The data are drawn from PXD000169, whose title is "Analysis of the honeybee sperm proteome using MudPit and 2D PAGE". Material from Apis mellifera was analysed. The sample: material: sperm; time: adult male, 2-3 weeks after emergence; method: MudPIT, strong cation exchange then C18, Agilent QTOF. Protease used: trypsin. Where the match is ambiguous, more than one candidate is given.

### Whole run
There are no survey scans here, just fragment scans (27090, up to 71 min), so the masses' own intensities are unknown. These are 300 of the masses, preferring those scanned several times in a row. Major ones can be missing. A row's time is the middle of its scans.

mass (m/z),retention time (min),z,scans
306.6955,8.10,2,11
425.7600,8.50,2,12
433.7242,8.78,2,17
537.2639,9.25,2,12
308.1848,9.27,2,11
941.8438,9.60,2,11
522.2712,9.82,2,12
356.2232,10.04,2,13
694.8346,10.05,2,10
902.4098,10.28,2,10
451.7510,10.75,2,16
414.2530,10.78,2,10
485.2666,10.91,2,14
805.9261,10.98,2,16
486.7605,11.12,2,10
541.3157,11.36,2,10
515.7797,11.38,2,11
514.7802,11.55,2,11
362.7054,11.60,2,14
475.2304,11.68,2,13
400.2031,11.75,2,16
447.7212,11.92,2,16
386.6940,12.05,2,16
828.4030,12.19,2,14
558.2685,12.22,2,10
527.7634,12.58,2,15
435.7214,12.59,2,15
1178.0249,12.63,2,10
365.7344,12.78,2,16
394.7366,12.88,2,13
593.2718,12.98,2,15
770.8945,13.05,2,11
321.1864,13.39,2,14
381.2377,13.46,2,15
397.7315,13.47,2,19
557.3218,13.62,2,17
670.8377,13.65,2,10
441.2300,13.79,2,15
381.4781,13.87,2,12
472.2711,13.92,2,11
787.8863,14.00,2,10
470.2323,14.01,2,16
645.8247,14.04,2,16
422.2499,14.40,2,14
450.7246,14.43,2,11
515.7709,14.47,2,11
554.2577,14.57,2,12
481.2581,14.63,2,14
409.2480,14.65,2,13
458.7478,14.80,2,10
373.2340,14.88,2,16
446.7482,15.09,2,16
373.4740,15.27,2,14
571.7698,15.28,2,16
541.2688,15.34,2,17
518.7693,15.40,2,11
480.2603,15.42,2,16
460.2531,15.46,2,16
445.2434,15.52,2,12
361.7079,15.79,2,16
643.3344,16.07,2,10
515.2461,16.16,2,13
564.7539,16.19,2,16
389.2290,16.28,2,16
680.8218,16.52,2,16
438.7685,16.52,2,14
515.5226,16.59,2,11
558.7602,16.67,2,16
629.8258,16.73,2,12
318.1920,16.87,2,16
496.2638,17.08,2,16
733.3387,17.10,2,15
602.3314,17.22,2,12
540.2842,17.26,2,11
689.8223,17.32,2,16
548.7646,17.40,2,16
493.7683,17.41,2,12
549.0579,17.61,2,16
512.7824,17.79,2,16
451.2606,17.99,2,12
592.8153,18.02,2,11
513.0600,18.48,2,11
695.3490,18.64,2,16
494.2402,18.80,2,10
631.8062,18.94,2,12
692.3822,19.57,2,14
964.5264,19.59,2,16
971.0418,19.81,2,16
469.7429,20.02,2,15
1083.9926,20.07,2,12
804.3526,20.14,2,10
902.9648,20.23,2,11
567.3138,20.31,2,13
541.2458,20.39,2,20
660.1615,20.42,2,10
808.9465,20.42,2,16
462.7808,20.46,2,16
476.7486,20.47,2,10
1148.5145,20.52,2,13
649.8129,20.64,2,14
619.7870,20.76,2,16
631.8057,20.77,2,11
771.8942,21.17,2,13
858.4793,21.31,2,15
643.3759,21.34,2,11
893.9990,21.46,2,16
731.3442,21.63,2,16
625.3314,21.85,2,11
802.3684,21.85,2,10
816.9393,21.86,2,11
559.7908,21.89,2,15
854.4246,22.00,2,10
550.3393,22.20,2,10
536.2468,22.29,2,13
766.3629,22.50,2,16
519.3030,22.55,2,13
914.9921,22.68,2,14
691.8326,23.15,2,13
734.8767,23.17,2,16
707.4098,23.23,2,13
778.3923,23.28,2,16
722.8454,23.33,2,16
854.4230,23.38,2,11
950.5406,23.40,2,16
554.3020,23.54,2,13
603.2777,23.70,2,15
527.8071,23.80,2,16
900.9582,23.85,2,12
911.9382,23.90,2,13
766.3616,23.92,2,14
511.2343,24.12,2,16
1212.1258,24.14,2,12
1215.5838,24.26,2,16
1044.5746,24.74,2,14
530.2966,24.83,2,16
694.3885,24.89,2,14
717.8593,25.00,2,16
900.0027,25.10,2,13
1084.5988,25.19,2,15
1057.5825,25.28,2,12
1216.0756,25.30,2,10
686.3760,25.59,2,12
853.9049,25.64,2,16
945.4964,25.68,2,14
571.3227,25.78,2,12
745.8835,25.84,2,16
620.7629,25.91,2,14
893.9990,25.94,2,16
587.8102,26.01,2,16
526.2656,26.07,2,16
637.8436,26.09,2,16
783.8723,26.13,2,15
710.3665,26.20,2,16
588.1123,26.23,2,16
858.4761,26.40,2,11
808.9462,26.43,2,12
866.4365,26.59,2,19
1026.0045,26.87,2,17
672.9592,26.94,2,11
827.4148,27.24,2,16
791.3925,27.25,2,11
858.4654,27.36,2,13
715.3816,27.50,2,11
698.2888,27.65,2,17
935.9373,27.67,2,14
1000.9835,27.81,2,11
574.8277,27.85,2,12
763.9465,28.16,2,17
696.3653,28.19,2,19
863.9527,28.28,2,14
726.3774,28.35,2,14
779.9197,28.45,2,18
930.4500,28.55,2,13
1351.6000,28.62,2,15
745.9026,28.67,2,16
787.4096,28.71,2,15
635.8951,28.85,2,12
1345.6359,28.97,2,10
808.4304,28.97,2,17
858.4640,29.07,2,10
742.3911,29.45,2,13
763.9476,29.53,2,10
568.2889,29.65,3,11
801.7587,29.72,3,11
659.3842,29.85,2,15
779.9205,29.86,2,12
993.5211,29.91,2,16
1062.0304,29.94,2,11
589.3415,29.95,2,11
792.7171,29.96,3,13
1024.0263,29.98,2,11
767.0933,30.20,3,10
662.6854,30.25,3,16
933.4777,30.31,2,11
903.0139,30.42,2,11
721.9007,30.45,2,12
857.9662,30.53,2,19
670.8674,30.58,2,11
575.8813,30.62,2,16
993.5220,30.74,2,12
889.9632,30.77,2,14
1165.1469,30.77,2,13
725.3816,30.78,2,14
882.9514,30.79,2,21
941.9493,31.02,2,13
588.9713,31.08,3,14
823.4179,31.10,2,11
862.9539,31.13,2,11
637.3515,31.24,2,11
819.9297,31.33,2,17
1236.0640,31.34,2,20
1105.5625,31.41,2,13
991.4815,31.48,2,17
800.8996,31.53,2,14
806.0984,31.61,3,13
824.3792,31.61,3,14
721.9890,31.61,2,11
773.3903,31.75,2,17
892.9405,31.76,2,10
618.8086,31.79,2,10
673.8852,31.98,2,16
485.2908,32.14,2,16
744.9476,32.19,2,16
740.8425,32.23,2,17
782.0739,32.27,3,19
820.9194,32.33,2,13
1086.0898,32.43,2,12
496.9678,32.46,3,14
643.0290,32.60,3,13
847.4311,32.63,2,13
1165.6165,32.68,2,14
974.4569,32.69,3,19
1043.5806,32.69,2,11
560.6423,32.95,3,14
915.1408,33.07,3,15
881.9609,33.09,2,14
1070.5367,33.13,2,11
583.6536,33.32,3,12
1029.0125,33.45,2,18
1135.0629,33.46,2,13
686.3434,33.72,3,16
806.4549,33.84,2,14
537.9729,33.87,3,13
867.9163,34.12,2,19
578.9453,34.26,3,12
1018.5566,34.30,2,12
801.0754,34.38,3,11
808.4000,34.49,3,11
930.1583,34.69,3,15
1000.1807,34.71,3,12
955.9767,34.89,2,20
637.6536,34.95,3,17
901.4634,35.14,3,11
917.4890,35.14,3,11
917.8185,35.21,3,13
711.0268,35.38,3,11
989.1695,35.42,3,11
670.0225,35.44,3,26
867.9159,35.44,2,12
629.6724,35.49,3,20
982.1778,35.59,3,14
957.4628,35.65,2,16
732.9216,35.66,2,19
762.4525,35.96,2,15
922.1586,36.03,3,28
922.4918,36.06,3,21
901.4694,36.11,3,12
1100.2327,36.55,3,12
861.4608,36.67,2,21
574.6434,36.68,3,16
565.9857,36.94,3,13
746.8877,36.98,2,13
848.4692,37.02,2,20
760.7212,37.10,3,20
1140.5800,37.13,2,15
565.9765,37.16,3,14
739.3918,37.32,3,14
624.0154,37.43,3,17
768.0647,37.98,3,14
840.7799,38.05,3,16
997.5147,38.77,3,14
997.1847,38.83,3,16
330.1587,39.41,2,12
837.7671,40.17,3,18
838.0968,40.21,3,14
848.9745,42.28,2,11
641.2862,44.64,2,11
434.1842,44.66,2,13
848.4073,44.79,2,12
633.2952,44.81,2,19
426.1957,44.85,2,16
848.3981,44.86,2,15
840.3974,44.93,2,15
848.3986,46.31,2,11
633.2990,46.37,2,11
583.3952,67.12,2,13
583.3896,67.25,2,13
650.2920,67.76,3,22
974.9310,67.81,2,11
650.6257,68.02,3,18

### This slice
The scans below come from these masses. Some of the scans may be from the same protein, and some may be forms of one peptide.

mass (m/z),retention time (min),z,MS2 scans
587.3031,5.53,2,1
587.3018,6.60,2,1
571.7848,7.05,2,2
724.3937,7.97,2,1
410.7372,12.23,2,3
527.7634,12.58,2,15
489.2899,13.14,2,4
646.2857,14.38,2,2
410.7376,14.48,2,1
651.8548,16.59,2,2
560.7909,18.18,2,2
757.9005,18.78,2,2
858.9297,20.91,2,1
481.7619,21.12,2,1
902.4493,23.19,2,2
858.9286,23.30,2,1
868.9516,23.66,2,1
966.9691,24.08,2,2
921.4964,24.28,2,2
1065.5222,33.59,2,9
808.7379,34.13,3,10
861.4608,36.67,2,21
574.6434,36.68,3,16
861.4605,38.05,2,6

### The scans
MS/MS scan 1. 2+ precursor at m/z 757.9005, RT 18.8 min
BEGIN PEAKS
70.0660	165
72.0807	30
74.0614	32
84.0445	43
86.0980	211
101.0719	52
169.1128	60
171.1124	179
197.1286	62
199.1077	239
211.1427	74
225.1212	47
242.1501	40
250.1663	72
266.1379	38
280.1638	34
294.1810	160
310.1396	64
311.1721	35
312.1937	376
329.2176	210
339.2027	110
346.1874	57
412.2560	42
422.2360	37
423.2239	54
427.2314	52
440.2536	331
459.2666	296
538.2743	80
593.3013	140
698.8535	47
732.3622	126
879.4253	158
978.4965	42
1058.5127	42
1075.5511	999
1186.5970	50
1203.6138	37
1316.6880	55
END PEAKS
Peptide candidates:
- TPLQPVFGTDIGNR - 0.99
Protein: Apoptosis-inducing factor 3 isoform X1 (LOC413958, A0A7M7LMJ3)
Peaks accounted for:
  70.0660 immonium P
  72.0807 immonium V
  74.0614 a1+
  84.0445 immonium Q-NH3
  86.0980 immonium L/I
  101.0719 immonium Q
  171.1124 a2+
  197.1286 PV internal
  199.1077 b2+
  211.1427 PL internal
  242.1501 LQ internal
  294.1810 b3-H2O+
  312.1937 b3+
  339.2027 PLQ internal
  346.1874 y3+
  412.2560 a4+
  422.2360 b4-H2O+
  423.2239 b4-NH3+
  440.2536 b4+
  459.2666 y4+
  538.2743 y10++
  593.3013 y11-H2O++
  698.8535 y13-NH3++
  732.3622 y7+
  879.4253 y8+
  978.4965 y9+
  1058.5127 y10-NH3+
  1075.5511 y10+
  1186.5970 y11-NH3+
  1203.6138 y11+
  1316.6880 y12+

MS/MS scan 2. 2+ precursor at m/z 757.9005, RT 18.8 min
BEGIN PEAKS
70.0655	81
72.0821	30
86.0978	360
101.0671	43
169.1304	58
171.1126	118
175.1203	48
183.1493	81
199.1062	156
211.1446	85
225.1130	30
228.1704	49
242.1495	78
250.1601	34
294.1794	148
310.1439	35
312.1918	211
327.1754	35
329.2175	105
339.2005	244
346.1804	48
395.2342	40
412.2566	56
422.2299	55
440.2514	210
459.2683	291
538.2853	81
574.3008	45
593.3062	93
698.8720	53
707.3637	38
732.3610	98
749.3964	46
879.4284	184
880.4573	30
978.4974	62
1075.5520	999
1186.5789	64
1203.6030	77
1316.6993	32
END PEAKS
Same precursor as scan 1 and at about the same time. Shared peaks include that scan's y4+, y7+, y8+, y9+, y10+, y10++, y11+ and y12+.
Peptide candidates:
- TPLQPVFGTDIGNR - 0.99
Protein: Apoptosis-inducing factor 3 isoform X1 (LOC413958, A0A7M7LMJ3)
Peaks accounted for:
  70.0655 immonium P
  72.0821 immonium V
  86.0978 immonium L/I
  171.1126 a2+
  175.1203 y1+
  183.1493 PL-CO internal
  199.1062 b2+
  211.1446 PL internal
  242.1495 LQ internal
  294.1794 b3-H2O+
  312.1918 b3+
  339.2005 PLQ internal
  346.1804 y3+
  412.2566 a4+
  422.2299 b4-H2O+
  440.2514 b4+
  459.2683 y4+
  538.2853 y10++
  574.3008 y5+
  593.3062 y11-H2O++
  698.8720 y13-NH3++
  707.3637 y13++
  732.3610 y7+
  749.3964 p-NH3++
  879.4284 y8+
  978.4974 y9+
  1075.5520 y10+
  1186.5789 y11-NH3+
  1203.6030 y11+
  1316.6993 y12+

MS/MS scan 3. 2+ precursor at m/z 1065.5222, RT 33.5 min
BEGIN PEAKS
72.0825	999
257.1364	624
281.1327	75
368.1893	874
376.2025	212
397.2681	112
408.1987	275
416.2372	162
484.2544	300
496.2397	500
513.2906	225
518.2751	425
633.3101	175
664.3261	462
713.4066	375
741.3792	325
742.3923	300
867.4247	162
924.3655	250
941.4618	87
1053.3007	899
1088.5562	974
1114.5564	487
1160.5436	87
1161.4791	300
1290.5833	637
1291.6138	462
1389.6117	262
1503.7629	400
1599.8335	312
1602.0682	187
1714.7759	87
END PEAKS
Peptide candidates:
- SSVAADPIVSDFANFLYEGK - 0.90
Protein: Apoptosis-inducing factor 3 isoform X1 (LOC413958, A0A7M7LMJ3)
Peaks accounted for:
  72.0825 immonium V
  496.2397 y4+
  741.3792 b8+
  742.3923 b8+ isotope
  941.4618 y8+
  1088.5562 y9+
  1290.5833 y11+
  1503.7629 b15-H2O+
  1599.8335 y14+
  1714.7759 y15+

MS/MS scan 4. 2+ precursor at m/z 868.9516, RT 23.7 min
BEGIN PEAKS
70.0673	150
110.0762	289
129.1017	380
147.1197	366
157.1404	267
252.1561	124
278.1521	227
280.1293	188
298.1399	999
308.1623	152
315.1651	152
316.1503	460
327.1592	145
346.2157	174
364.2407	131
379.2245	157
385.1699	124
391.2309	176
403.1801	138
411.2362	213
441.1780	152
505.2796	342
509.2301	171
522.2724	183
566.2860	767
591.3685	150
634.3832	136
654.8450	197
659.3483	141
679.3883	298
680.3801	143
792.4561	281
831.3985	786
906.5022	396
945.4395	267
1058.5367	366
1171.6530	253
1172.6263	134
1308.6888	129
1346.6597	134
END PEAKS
Peptide candidates:
- [Acetyl]-ATTLHILNPNDNLMK - 0.99
Protein: Coiled-coil domain-containing protein 40 (LOC100576439, A0A7M7MNL4)
Peaks accounted for:
  70.0673 immonium P
  129.1017 y1-H2O+
  278.1521 y2+
  298.1399 b3-H2O+
  316.1503 b3+
  391.2309 y3+
  411.2362 b4-H2O+
  441.1780 NPND internal
  505.2796 y4+
  566.2860 b5+
  654.8450 y11++
  679.3883 b6+
  680.3801 b6+ isotope
  792.4561 b7+
  831.3985 y7+
  906.5022 b8+
  945.4395 y8+
  1058.5367 y9+
  1308.6888 y11+
  1346.6597 b12+

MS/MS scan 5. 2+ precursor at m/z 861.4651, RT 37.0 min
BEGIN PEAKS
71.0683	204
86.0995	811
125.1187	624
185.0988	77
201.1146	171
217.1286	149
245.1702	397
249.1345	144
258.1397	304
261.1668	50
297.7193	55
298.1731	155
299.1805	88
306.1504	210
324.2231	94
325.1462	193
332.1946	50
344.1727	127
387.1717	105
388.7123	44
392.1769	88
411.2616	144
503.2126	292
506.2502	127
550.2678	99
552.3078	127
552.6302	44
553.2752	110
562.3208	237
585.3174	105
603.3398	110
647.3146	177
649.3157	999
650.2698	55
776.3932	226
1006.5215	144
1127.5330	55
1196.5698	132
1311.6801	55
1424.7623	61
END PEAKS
Peptide candidates:
- SPIISAFLMIPFEEK - 0.90
Protein: Uncharacterized protein LOC113218572 (LOC113218572, A0A7M7MQ95)
Peaks accounted for:
  185.0988 b2+
  258.1397 y2-H2O+
  298.1731 b3+
  306.1504 SAF internal
  332.1946 AFL internal
  411.2616 b4+
  503.2126 PFEE internal
  647.3146 y11-H2O++
  649.3157 y5+
  1006.5215 y8+
  1311.6801 y11+
  1424.7623 y12+

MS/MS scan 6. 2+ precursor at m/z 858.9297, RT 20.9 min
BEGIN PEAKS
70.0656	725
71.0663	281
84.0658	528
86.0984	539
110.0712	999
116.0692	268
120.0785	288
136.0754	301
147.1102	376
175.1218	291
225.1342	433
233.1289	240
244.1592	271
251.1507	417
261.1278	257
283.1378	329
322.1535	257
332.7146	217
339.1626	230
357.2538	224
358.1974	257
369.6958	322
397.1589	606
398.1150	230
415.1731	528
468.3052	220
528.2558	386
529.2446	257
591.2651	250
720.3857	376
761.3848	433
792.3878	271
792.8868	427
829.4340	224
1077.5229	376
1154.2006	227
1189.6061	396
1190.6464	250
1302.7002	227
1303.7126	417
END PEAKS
Peptide candidates:
- NYHLLESVQESLER - 0.90
Protein: glutamate dehydrogenase [NAD(P)(+)] (409253, A0A7M7R551)
Peaks accounted for:
  86.0984 immonium L/I
  110.0712 immonium H
  136.0754 immonium Y
  175.1218 y1+
  397.1589 b3-H2O+
  415.1731 b3+
  528.2558 b4+
  720.3857 y12++
  761.3848 y6+
  792.8868 y13-H2O++
  1189.6061 y10+
  1302.7002 y11+

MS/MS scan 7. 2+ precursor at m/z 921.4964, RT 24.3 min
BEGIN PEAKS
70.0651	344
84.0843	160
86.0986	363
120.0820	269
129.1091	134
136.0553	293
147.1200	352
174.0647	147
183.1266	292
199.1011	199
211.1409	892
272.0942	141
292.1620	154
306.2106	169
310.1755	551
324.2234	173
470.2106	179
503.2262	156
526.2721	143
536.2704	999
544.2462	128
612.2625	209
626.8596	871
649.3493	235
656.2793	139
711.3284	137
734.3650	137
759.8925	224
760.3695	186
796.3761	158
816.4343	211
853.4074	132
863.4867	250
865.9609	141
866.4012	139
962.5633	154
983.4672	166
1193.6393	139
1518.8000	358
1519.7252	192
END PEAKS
Peptide candidates:
- IPLPTENDVTILPEYK - 0.90
Protein: EF-hand domain-containing protein 1 (LOC551814, A0A7M7MPM3)
Peaks accounted for:
  70.0651 immonium P
  86.0986 immonium L/I
  211.1409 b2+
  292.1620 y2-H2O+
  306.2106 b3-H2O+
  310.1755 y2+
  324.2234 b3+
  536.2704 y4+
  649.3493 y5+
  656.2793 PTENDV internal
  759.8925 y13++
  816.4343 y14++
  863.4867 y7+
  962.5633 y8+
  1193.6393 b11+
  1518.8000 y13+

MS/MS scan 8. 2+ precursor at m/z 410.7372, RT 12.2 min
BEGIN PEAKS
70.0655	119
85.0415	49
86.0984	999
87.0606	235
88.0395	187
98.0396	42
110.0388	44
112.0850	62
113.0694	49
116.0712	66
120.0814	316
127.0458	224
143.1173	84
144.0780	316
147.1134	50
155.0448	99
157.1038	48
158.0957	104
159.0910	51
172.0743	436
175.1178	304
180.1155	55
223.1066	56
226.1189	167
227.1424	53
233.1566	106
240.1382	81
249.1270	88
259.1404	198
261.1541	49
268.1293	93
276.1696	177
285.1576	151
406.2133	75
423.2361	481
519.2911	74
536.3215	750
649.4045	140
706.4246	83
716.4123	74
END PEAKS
Peptide candidates:
- NGILFTR - 0.99
Protein: Uncharacterized protein LOC113218572 (LOC113218572, A0A7M7MQ95)
Peaks accounted for:
  86.0984 immonium L/I
  112.0850 immonium R-NH3
  120.0814 immonium F
  144.0780 a2+
  155.0448 b2-NH3+
  158.0957 y1-NH3+
  172.0743 b2+
  175.1178 y1+
  249.1270 FT internal
  259.1404 y2-NH3+
  268.1293 b3-NH3+
  276.1696 y2+
  285.1576 b3+
  406.2133 y3-NH3+
  423.2361 y3+
  519.2911 y4-NH3+
  536.3215 y4+
  649.4045 y5+
  706.4246 y6+

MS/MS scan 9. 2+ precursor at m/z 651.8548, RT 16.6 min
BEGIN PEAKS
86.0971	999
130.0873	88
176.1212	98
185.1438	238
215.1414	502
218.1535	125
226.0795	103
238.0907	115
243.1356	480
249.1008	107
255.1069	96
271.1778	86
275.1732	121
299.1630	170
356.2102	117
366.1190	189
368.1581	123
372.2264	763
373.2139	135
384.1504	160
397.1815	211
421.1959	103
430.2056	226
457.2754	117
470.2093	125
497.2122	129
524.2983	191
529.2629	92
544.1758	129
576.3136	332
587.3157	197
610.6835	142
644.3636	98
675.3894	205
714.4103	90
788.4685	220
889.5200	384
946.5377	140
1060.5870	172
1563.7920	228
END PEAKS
Peptide candidates:
- IENGTIVGFPGAK - 0.99
Protein: glutamate dehydrogenase [NAD(P)(+)] (409253, A0A7M7R551)
Peaks accounted for:
  86.0971 immonium L/I
  130.0873 y1-NH3+
  215.1414 a2+
  218.1535 y2+
  243.1356 b2+
  275.1732 y3+
  372.2264 y4+
  397.1815 b4-NH3+
  576.3136 y6+
  675.3894 y7+
  788.4685 y8+
  889.5200 y9+
  946.5377 y10+
  1060.5870 y11+

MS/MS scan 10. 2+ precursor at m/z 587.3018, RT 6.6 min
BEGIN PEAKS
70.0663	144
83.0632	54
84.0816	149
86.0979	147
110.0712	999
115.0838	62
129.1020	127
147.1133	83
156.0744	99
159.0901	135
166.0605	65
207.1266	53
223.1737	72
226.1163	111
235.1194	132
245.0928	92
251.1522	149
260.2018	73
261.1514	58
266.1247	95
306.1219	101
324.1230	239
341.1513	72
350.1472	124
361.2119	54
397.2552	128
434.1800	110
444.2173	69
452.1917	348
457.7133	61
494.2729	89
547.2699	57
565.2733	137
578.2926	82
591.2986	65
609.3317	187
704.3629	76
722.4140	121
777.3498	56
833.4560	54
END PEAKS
Peptide candidates:
- ADHQIPDHLK - 0.99
Protein: glutamate dehydrogenase [NAD(P)(+)] (409253, A0A7M7R551)
Peaks accounted for:
  70.0663 immonium P
  84.0816 immonium K-NH3
  86.0979 immonium L/I
  110.0712 immonium H
  129.1020 y1-H2O+
  147.1133 y1+
  251.1522 HL internal
  260.2018 y2+
  266.1247 HQ internal
  306.1219 b3-H2O+
  324.1230 b3+
  350.1472 PDH internal
  397.2552 y3+
  434.1800 b4-H2O+
  452.1917 b4+
  457.7133 b8++
  494.2729 y8++
  547.2699 b5-H2O+
  565.2733 b5+
  578.2926 p-H2O++
  609.3317 y5+
  722.4140 y6+
  777.3498 b7+
  833.4560 y7-NH3+

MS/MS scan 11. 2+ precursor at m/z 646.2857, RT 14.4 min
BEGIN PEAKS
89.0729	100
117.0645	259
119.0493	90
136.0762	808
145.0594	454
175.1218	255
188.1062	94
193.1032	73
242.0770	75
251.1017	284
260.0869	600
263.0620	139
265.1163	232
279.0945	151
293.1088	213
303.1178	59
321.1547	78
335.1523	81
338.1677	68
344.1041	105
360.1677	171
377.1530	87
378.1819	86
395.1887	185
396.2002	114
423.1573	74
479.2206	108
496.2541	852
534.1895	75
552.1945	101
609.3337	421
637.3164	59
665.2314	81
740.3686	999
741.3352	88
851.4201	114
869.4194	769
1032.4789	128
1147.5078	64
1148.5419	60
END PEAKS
Peptide candidates:
- SGDYEMITGYR - 0.99
Protein: glutamate dehydrogenase [NAD(P)(+)] (409253, A0A7M7R551)
Peaks accounted for:
  117.0645 a2+
  136.0762 immonium Y
  145.0594 b2+
  175.1218 y1+
  242.0770 b3-H2O+
  251.1017 DY-CO internal
  260.0869 b3+
  265.1163 YE-CO internal
  279.0945 DY internal
  293.1088 YE internal
  321.1547 y2-NH3+
  378.1819 y3-NH3+
  423.1573 b4+
  479.2206 y4-NH3+
  496.2541 y4+
  534.1895 b5-H2O+
  552.1945 b5+
  609.3337 y5+
  665.2314 b6-H2O+
  740.3686 y6+
  851.4201 y7-H2O+
  869.4194 y7+
  1032.4789 y8+
  1147.5078 y9+

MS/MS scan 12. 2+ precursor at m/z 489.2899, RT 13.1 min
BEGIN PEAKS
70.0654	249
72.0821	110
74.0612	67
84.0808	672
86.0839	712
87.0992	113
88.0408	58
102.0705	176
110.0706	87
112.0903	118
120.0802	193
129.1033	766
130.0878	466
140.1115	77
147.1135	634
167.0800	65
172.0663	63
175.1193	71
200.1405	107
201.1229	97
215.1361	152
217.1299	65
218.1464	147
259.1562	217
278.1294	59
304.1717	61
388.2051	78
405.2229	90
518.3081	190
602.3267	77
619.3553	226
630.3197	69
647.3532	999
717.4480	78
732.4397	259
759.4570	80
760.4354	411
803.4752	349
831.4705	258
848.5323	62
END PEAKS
Peptide candidates:
- RFTLELAK - 0.95
Protein: glutamate dehydrogenase [NAD(P)(+)] (409253, A0A7M7R551)
Peaks accounted for:
  74.0612 immonium T
  84.0808 immonium K-NH3
  120.0802 immonium F
  129.1033 y1-H2O+
  130.0878 y1-NH3+
  147.1135 y1+
  200.1405 y2-H2O+
  201.1229 y2-NH3+
  215.1361 TL internal
  218.1464 y2+
  304.1717 b2+
  388.2051 b3-NH3+
  405.2229 b3+
  518.3081 b4+
  619.3553 a5+
  630.3197 b5-NH3+
  647.3532 b5+
  732.4397 a6+
  760.4354 b6+
  803.4752 y7-H2O+
  831.4705 b7+

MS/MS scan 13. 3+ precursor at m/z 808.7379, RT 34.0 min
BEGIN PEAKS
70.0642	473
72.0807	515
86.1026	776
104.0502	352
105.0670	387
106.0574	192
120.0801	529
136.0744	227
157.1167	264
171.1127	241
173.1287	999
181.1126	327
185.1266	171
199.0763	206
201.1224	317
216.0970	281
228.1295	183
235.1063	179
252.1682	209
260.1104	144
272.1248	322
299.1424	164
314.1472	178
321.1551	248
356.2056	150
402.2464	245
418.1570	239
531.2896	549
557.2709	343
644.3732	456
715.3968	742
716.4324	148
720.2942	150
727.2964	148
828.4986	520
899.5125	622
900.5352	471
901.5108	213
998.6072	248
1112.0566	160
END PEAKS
Peptide candidates: unassigned
Seems to contain ions of: SQSTNDSFPTVMQVALALEINR (3+, m/z 807.74): b2+ 216.0970, y3+ 402.2464, y4+ 531.2896, y5+ 644.3732, y7+ 828.4986, y9+ 998.6072

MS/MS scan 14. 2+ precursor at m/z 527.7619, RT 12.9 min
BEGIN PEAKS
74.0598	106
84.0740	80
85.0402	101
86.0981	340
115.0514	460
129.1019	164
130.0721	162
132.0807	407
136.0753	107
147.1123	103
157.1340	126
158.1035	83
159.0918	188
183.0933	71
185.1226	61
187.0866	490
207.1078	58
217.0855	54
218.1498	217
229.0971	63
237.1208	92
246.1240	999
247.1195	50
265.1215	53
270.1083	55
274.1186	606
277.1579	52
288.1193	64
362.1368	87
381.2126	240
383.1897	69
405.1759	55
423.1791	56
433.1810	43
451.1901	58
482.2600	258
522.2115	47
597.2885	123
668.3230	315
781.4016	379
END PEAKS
Peptide candidates:
- SWIADTYAK - 0.99
Protein: glutamate dehydrogenase [NAD(P)(+)] (409253, A0A7M7R551)
Peaks accounted for:
  74.0598 immonium T
  86.0981 immonium L/I
  129.1019 y1-H2O+
  136.0753 immonium Y
  147.1123 y1+
  159.0918 immonium W
  217.0855 DT internal
  218.1498 y2+
  237.1208 TY-CO internal
  246.1240 a2+
  265.1215 TY internal
  270.1083 ADT-H2O internal
  274.1186 b2+
  288.1193 ADT internal
  381.2126 y3+
  482.2600 y4+
  597.2885 y5+
  668.3230 y6+
  781.4016 y7+

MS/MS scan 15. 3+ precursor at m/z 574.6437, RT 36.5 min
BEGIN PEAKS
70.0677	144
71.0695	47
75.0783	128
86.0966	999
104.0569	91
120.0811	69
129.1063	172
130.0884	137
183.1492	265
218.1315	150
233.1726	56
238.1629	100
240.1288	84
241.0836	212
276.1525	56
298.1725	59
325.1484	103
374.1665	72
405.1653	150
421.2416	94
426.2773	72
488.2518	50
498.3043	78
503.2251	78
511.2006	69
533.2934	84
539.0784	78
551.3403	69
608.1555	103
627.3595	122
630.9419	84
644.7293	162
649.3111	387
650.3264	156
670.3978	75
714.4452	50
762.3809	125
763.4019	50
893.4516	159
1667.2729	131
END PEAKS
Peptide candidates:
- SPIISAFLMIPFEEK - 0.90
Protein: Uncharacterized protein LOC113218572 (LOC113218572, A0A7M7MQ95)
Peaks accounted for:
  70.0677 immonium P
  86.0966 immonium L/I
  120.0811 immonium F
  130.0884 y1-NH3+
  276.1525 y2+
  298.1725 b3+
  325.1484 y5++
  374.1665 PFE internal
  498.3043 b5+
  551.3403 b6-H2O+
  649.3111 y5+
  762.3809 y6+
  893.4516 y7+

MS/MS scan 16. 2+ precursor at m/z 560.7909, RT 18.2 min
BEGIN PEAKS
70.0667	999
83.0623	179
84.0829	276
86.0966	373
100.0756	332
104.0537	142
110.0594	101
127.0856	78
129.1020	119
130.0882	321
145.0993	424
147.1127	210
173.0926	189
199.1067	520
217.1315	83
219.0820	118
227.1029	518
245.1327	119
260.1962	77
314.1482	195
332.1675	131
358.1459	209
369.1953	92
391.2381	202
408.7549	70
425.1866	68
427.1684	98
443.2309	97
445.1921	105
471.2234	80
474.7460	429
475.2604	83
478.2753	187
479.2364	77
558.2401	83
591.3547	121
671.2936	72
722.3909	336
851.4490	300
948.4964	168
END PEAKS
Peptide candidates:
- ATPEMISMIK - 0.99
Protein: glutaryl-CoA dehydrogenase (ETF) (410254, A0A7M7TF20)
Peaks accounted for:
  70.0667 immonium P
  84.0829 immonium K-NH3
  86.0966 immonium L/I
  104.0537 immonium M
  129.1020 y1-H2O+
  130.0882 y1-NH3+
  145.0993 a2+
  147.1127 y1+
  173.0926 b2+
  199.1067 TP internal
  219.0820 SM internal
  227.1029 PE internal
  245.1327 MI internal
  260.1962 y2+
  314.1482 MIS-H2O internal
  332.1675 MIS internal
  358.1459 PEM internal
  391.2381 y3+
  471.2234 PEMI internal
  474.7460 y8++
  478.2753 y4+
  591.3547 y5+
  722.3909 y6+
  851.4490 y7+
  948.4964 y8+

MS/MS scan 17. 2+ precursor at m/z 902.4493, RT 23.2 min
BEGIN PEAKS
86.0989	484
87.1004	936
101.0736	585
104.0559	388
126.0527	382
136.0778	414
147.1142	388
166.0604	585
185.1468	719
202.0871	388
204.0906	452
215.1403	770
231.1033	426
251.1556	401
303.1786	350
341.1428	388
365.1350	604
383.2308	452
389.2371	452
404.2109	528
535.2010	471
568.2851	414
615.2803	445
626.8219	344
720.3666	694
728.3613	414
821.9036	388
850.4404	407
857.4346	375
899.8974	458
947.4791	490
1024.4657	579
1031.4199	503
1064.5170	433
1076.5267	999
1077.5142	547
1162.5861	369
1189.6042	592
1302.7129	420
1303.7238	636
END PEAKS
Against scan 6, the neutral mass is about 87.04 Da heavier. Shared peaks include scan 6's y10+ and y11+. Moved by the same mass: that scan's b4+ to 615.2803 (b5+ here).
Peptide candidates:
- SNYHLLESVQESLER - 0.85
Protein: glutamate dehydrogenase [NAD(P)(+)] (409253, A0A7M7R551)
Peaks accounted for:
  86.0989 immonium L/I
  101.0736 immonium Q
  136.0778 immonium Y
  202.0871 b2+
  365.1350 b3+
  615.2803 b5+
  720.3666 y12++
  728.3613 b6+
  850.4404 y14-NH3++
  857.4346 b7+
  947.4791 y8+
  1076.5267 y9+
  1077.5142 y9+ isotope
  1189.6042 y10+
  1302.7129 y11+
  1303.7238 y11+ isotope

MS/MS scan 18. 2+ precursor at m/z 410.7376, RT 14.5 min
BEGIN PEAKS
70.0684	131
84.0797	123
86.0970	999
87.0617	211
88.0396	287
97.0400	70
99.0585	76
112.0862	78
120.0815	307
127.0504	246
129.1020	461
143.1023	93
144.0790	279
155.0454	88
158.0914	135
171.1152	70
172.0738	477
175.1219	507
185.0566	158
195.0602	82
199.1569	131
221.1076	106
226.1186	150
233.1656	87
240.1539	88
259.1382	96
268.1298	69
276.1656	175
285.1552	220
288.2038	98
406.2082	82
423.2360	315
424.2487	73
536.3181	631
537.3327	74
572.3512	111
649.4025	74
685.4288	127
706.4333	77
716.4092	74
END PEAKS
Same precursor as scan 8, but 2 min later. Recurring here: that scan's b2+, b3+, y1+, y2+, y3+, y4+, y5+ and y6+.
Peptide candidates:
- NGILFTR - 0.99
Protein: Uncharacterized protein LOC113218572 (LOC113218572, A0A7M7MQ95)
Peaks accounted for:
  86.0970 immonium L/I
  112.0862 immonium R-NH3
  120.0815 immonium F
  144.0790 a2+
  155.0454 b2-NH3+
  158.0914 y1-NH3+
  171.1152 GI internal
  172.0738 b2+
  175.1219 y1+
  259.1382 y2-NH3+
  268.1298 b3-NH3+
  276.1656 y2+
  285.1552 b3+
  406.2082 y3-NH3+
  423.2360 y3+
  536.3181 y4+
  649.4025 y5+
  706.4333 y6+

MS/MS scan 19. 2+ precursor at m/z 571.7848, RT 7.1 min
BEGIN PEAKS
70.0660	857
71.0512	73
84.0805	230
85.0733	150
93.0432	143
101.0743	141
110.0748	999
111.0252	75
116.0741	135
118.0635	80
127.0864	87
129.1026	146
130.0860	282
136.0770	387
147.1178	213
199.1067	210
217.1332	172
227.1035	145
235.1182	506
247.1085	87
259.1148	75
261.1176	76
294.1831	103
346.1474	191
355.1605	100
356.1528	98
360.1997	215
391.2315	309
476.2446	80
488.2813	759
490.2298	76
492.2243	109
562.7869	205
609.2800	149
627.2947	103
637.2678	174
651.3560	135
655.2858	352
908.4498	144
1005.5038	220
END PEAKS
Peptide candidates:
- HPEQYPPFK - 0.99
Protein: Uncharacterized protein LOC113218572 (LOC113218572, A0A7M7MQ95)
Peaks accounted for:
  70.0660 immonium P
  84.0805 immonium K-NH3
  110.0748 a1+
  129.1026 y1-H2O+
  130.0860 y1-NH3+
  136.0770 immonium Y
  147.1178 y1+
  199.1067 PE-CO internal
  227.1035 PE internal
  235.1182 b2+
  294.1831 y2+
  346.1474 b3-H2O+
  355.1605 PEQ internal
  391.2315 y3+
  488.2813 y4+
  490.2298 b8-NH3++
  492.2243 b4+
  562.7869 p-H2O++
  627.2947 a5+
  637.2678 b5-H2O+
  651.3560 y5+
  655.2858 b5+
  908.4498 y7+
  1005.5038 y8+

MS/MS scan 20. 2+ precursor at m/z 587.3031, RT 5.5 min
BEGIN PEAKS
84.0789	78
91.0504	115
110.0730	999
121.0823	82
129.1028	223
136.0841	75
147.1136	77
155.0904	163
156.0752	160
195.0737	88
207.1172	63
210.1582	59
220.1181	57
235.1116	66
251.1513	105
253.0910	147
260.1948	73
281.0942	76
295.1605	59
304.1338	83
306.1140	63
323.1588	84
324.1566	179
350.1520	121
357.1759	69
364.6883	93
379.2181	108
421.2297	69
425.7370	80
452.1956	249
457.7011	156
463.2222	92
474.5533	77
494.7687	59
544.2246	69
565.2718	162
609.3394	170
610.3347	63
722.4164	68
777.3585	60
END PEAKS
Same precursor as scan 10. The peaks in common include that scan's b4+, b5+, b7+, y1+, y2+, y5+ and y6+.
Peptide candidates:
- ADHQIPDHLK - 0.99
Protein: glutamate dehydrogenase [NAD(P)(+)] (409253, A0A7M7R551)
Peaks accounted for:
  84.0789 immonium K-NH3
  110.0730 immonium H
  129.1028 y1-H2O+
  147.1136 y1+
  251.1513 HL internal
  253.0910 DH internal
  260.1948 y2+
  306.1140 b3-H2O+
  323.1588 b6-NH3++
  425.7370 y7++
  452.1956 b4+
  457.7011 b8++
  463.2222 IPDH internal
  565.2718 b5+
  609.3394 y5+
  610.3347 y5+ isotope
  722.4164 y6+
  777.3585 b7+

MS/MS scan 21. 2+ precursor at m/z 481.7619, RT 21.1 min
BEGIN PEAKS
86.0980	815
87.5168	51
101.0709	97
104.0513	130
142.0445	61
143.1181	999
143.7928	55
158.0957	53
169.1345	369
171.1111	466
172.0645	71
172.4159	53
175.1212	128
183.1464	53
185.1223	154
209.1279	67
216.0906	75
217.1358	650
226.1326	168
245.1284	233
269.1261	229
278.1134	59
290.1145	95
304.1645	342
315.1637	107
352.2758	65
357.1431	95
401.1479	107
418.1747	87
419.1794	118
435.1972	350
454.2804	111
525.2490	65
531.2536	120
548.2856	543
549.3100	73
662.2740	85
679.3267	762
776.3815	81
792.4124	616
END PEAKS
Peptide candidates:
- GILMLMER - 0.99
Protein: glutamate dehydrogenase [NAD(P)(+)] (409253, A0A7M7R551)
Peaks accounted for:
  86.0980 immonium L/I
  104.0513 immonium M
  143.1181 a2+
  158.0957 y1-NH3+
  171.1111 b2+
  175.1212 y1+
  217.1358 LM-CO internal
  245.1284 LM internal
  304.1645 y2+
  418.1747 y3-NH3+
  435.1972 y3+
  531.2536 y4-NH3+
  548.2856 y4+
  662.2740 y5-NH3+
  679.3267 y5+
  792.4124 y6+

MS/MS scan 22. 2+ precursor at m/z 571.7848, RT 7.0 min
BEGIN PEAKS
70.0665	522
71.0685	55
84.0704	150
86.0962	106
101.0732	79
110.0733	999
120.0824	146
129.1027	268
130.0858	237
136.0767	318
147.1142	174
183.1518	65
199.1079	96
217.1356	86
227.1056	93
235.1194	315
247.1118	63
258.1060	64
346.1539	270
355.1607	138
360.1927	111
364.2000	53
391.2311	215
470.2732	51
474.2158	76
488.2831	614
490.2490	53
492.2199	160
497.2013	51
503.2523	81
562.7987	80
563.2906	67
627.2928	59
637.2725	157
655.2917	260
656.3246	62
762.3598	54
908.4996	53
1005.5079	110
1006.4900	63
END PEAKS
The same precursor as scan 19 and at about the same time. The peaks in common include that scan's b2+, b4+, b5+, y1+, y3+, y4+ and y8+.
Peptide candidates:
- HPEQYPPFK - 0.99
Protein: Uncharacterized protein LOC113218572 (LOC113218572, A0A7M7MQ95)
Peaks accounted for:
  70.0665 immonium P
  71.0685 immonium P isotope
  101.0732 immonium Q
  110.0733 immonium H
  120.0824 immonium F
  129.1027 y1-H2O+
  130.0858 y1-NH3+
  136.0767 immonium Y
  147.1142 y1+
  199.1079 PE-CO internal
  227.1056 PE internal
  235.1194 b2+
  258.1060 EQ internal
  346.1539 b3-H2O+
  355.1607 PEQ internal
  391.2311 y3+
  470.2732 y4-H2O+
  474.2158 b4-H2O+
  488.2831 y4+
  492.2199 b4+
  503.2523 y8++
  562.7987 p-H2O++
  563.2906 p-NH3++
  627.2928 a5+
  637.2725 b5-H2O+
  655.2917 b5+
  762.3598 y6-NH3+
  1005.5079 y8+

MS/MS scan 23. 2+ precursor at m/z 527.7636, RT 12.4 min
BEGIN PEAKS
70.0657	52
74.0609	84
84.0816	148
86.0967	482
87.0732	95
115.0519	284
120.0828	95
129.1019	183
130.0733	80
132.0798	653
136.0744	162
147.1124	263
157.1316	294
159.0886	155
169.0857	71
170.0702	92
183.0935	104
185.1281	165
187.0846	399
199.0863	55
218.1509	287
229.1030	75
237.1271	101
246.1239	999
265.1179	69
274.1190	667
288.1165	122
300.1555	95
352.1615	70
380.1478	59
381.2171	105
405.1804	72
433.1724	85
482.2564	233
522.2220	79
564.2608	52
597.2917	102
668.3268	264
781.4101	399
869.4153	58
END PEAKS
The same precursor as scan 14 and at about the same time. Shared peaks include scan 14's b2+, y1+, y2+, y3+, y4+, y5+, y6+ and y7+.
Peptide candidates:
- SWIADTYAK - 0.99
Protein: glutamate dehydrogenase [NAD(P)(+)] (409253, A0A7M7R551)
Peaks accounted for:
  74.0609 immonium T
  84.0816 immonium K-NH3
  86.0967 immonium L/I
  129.1019 y1-H2O+
  136.0744 immonium Y
  147.1124 y1+
  157.1316 IA-CO internal
  185.1281 IA internal
  218.1509 y2+
  237.1271 TY-CO internal
  246.1239 a2+
  265.1179 TY internal
  274.1190 b2+
  288.1165 ADT internal
  300.1555 IAD internal
  380.1478 DTY internal
  381.2171 y3+
  482.2564 y4+
  597.2917 y5+
  668.3268 y6+
  781.4101 y7+

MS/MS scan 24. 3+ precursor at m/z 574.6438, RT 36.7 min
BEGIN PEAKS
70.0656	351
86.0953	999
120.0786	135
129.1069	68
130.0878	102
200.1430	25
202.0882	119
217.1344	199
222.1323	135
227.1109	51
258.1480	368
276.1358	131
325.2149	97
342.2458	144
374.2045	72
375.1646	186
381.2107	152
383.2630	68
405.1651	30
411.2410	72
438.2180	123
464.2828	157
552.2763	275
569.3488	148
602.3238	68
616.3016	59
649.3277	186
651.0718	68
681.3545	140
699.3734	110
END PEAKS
Peptide candidates:
- SPIISAFLMIPFEEK - 0.60
Protein: Uncharacterized protein LOC113218572 (LOC113218572, A0A7M7MQ95), if the peptide is right
Peaks accounted for:
  70.0656 immonium P
  86.0953 immonium L/I
  120.0786 immonium F
  130.0878 y1-NH3+
  258.1480 y2-H2O+
  438.2180 y7-H2O++
  552.2763 y4+
  569.3488 b6+
  649.3277 y5+

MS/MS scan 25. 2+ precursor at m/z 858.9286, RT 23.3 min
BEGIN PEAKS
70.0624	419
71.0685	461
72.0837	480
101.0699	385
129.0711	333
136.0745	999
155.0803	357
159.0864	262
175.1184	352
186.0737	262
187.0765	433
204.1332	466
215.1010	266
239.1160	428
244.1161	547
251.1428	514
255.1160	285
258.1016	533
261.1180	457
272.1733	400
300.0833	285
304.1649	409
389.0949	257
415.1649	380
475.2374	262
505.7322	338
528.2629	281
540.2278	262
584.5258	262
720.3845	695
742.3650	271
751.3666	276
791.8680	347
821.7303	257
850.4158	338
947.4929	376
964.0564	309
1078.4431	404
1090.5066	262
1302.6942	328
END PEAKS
Same precursor as scan 6, but 2 min later. The peaks in common include that scan's b3+, b4+, y1+, y11+ and y12++.
Peptide candidates:
- NYHLLESVQESLER - 0.90
Protein: glutamate dehydrogenase [NAD(P)(+)] (409253, A0A7M7R551)
Peaks accounted for:
  72.0837 immonium V
  101.0699 immonium Q
  136.0745 immonium Y
  175.1184 y1+
  304.1649 y2+
  415.1649 b3+
  528.2629 b4+
  720.3845 y12++
  850.4158 p-NH3++
  947.4929 y8+
  1302.6942 y11+

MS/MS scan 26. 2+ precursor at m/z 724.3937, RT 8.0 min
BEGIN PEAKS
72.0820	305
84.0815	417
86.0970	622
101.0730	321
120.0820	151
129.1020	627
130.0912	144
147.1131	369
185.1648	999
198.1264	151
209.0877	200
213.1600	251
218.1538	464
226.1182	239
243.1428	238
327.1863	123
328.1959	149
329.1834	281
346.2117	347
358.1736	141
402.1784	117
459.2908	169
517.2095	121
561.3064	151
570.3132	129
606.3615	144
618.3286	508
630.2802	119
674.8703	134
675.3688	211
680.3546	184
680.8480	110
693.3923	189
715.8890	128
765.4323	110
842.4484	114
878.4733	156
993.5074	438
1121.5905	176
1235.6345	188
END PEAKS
Peptide candidates:
- VINKDNASFIQAK - 0.99
Protein: glutamate dehydrogenase [NAD(P)(+)] (409253, A0A7M7R551)
Peaks accounted for:
  72.0820 immonium V
  84.0815 immonium K-NH3
  86.0970 immonium L/I
  101.0730 immonium Q
  120.0820 immonium F
  129.1020 y1-H2O+
  130.0912 y1-NH3+
  147.1131 y1+
  185.1648 a2+
  213.1600 b2+
  218.1538 y2+
  243.1428 NK internal
  328.1959 y3-H2O+
  329.1834 y3-NH3+
  346.2117 y3+
  358.1736 NKD internal
  459.2908 y4+
  561.3064 y10++
  570.3132 b5+
  606.3615 y5+
  618.3286 y11++
  674.8703 y12++
  675.3688 y6-H2O+
  693.3923 y6+
  715.8890 p-NH3++
  842.4484 b8+
  878.4733 y8+
  993.5074 y9+
  1121.5905 y10+
  1235.6345 y11+

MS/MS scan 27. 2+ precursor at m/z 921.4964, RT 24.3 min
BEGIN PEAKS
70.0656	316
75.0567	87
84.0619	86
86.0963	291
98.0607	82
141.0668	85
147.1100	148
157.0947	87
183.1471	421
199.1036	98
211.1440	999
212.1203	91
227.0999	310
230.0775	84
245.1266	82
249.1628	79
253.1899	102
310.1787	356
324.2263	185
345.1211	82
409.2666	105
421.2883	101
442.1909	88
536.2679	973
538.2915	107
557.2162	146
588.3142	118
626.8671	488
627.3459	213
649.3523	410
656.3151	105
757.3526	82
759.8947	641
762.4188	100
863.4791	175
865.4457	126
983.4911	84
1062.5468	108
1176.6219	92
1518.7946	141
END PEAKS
The same precursor as scan 7 and at about the same time. Recurring here: that scan's b2+, b3+, y2+, y4+, y5+, y7+, y13+ and y13++.
Peptide candidates:
- IPLPTENDVTILPEYK - 0.99
Protein: EF-hand domain-containing protein 1 (LOC551814, A0A7M7MPM3)
Peaks accounted for:
  70.0656 immonium P
  86.0963 immonium L/I
  147.1100 y1+
  183.1471 a2+
  199.1036 PT internal
  211.1440 b2+
  227.0999 PE internal
  230.0775 ND internal
  310.1787 y2+
  324.2263 b3+
  421.2883 b4+
  442.1909 PTEN internal
  536.2679 y4+
  538.2915 PLPTE internal
  557.2162 PTEND internal
  649.3523 y5+
  759.8947 y13++
  762.4188 y6+
  863.4791 y7+
  1062.5468 b10-H2O+
  1176.6219 b11-NH3+
  1518.7946 y13+

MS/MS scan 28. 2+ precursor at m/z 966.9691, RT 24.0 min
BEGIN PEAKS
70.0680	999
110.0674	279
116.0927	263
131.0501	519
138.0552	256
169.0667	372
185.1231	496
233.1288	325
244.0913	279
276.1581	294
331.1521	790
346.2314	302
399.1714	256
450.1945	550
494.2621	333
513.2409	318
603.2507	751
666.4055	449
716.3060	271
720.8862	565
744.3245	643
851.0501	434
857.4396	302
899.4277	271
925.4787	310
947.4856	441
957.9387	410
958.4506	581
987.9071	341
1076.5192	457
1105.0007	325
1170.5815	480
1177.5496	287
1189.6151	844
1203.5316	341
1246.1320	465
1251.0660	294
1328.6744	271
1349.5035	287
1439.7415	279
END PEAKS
Compared with scan 17, this peptide measures about 129.04 Da heavier. Recurring here: that scan's y8+, y9+ and y10+. Shifted by that mass: scan 17's b5+ to 744.3245 (b6+ here).
Peptide candidates:
- ESNYHLLESVQESLER - 0.90
Protein: glutamate dehydrogenase [NAD(P)(+)] (409253, A0A7M7R551)
Peaks accounted for:
  744.3245 b6+
  857.4396 b7+
  947.4856 y8+
  957.9387 p-H2O++
  958.4506 p-NH3++
  1076.5192 y9+
  1189.6151 y10+
  1439.7415 y12+

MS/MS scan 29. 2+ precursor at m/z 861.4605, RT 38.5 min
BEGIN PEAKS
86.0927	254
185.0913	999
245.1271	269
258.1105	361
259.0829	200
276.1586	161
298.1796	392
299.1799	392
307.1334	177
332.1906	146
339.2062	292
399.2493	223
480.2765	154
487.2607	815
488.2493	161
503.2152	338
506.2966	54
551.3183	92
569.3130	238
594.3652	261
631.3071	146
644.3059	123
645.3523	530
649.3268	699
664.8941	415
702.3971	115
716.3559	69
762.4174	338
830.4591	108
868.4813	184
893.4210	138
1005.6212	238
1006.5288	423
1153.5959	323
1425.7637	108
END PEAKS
Same neutral mass as scan 15, at another charge, but 2 min later. Shared peaks include that scan's b3+, y2+ and y5+.
Peptide candidates:
- SPIISAFLMIPFEEK - 0.99
Protein: Uncharacterized protein LOC113218572 (LOC113218572, A0A7M7MQ95)
Peaks accounted for:
  185.0913 b2+
  245.1271 PF internal
  276.1586 y2+
  298.1796 b3+
  480.2765 b5-H2O+
  487.2607 IPFE internal
  503.2152 PFEE internal
  551.3183 b6-H2O+
  569.3130 b6+
  631.3071 y5-H2O+
  649.3268 y5+
  762.4174 y6+
  893.4210 y7+
  1006.5288 y8+
  1153.5959 y9+

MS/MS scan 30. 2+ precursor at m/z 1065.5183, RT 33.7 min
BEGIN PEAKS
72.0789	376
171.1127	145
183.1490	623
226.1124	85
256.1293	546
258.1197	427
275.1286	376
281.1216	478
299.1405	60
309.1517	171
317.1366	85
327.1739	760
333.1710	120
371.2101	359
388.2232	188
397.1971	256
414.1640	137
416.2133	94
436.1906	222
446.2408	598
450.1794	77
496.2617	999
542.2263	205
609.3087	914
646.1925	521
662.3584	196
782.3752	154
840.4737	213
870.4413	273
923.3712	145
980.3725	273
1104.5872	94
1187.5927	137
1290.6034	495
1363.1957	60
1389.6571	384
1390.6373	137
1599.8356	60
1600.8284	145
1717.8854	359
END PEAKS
Peptide candidates:
- SSVAADPIVSDFANFLYEGK - 0.90
Protein: Apoptosis-inducing factor 3 isoform X1 (LOC413958, A0A7M7LMJ3)
Peaks accounted for:
  72.0789 immonium V
  256.1293 b3-H2O+
  327.1739 b4-H2O+
  333.1710 y3+
  388.2232 a5+
  416.2133 b5+
  446.2408 ANFL internal
  609.3087 y5+
  840.4737 b9+
  870.4413 y7+
  1290.6034 y11+
  1389.6571 y12+
  1390.6373 y12+ isotope
  1599.8356 y14+

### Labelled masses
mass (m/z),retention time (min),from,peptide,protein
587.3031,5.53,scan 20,ADHQIPDHLK,glutamate dehydrogenase [NAD(P)(+)] (A0A7M7R551)
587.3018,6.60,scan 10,ADHQIPDHLK,glutamate dehydrogenase [NAD(P)(+)] (A0A7M7R551)
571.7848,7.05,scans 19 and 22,HPEQYPPFK,Uncharacterized protein LOC113218572 (A0A7M7MQ95)
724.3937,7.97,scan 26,VINKDNASFIQAK,glutamate dehydrogenase [NAD(P)(+)] (A0A7M7R551)
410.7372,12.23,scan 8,NGILFTR,Uncharacterized protein LOC113218572 (A0A7M7MQ95)
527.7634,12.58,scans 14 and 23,SWIADTYAK,glutamate dehydrogenase [NAD(P)(+)] (A0A7M7R551)
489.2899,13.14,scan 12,RFTLELAK,glutamate dehydrogenase [NAD(P)(+)] (A0A7M7R551)
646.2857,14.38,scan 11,SGDYEMITGYR,glutamate dehydrogenase [NAD(P)(+)] (A0A7M7R551)
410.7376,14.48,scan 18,NGILFTR,Uncharacterized protein LOC113218572 (A0A7M7MQ95)
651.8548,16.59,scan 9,IENGTIVGFPGAK,glutamate dehydrogenase [NAD(P)(+)] (A0A7M7R551)
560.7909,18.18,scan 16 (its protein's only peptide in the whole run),ATPEMISMIK,glutaryl-CoA dehydrogenase (ETF) (A0A7M7TF20) (rests on one peptide)
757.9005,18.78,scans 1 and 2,TPLQPVFGTDIGNR,Apoptosis-inducing factor 3 isoform X1 (A0A7M7LMJ3)
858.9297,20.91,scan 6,NYHLLESVQESLER,glutamate dehydrogenase [NAD(P)(+)] (A0A7M7R551)
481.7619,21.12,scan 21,GILMLMER,glutamate dehydrogenase [NAD(P)(+)] (A0A7M7R551)
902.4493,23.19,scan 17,SNYHLLESVQESLER,glutamate dehydrogenase [NAD(P)(+)] (A0A7M7R551)
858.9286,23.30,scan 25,NYHLLESVQESLER,glutamate dehydrogenase [NAD(P)(+)] (A0A7M7R551)
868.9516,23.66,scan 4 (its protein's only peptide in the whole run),[Acetyl]-ATTLHILNPNDNLMK,Coiled-coil domain-containing protein 40 (A0A7M7MNL4) (rests on one peptide)
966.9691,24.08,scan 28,ESNYHLLESVQESLER,glutamate dehydrogenase [NAD(P)(+)] (A0A7M7R551)
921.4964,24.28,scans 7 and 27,IPLPTENDVTILPEYK,EF-hand domain-containing protein 1 (A0A7M7MPM3)
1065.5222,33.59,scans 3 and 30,SSVAADPIVSDFANFLYEGK,Apoptosis-inducing factor 3 isoform X1 (A0A7M7LMJ3)
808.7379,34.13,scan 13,unknown,-
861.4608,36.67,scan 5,SPIISAFLMIPFEEK,Uncharacterized protein LOC113218572 (A0A7M7MQ95)
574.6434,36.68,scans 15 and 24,SPIISAFLMIPFEEK,Uncharacterized protein LOC113218572 (A0A7M7MQ95)
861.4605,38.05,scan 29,SPIISAFLMIPFEEK,Uncharacterized protein LOC113218572 (A0A7M7MQ95)

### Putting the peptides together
- Scans 1, 2, 3 and 30: 2 peptides of Apoptosis-inducing factor 3 isoform X1 (LOC413958, A0A7M7LMJ3). These scans cover residues 369-382 and 564-583 of its 617 residues.
- Scans 5, 8, 15, 18, 19, 22 and 29: 3 peptides of Uncharacterized protein LOC113218572 (LOC113218572, A0A7M7MQ95). These scans cover residues 40-54, 86-92 and 134-142 of its 142 residues. Scan 24 may belong here too.
- Scans 6, 9, 10, 11, 12, 14, 17, 20, 21, 23, 25, 26 and 28: 10 peptides of glutamate dehydrogenase [NAD(P)(+)] (409253, A0A7M7R551). These scans cover residues 40-49, 99-106, 121-131, 199-206, 229-237, 348-360, 383-395 and 457-472 of its 553 residues.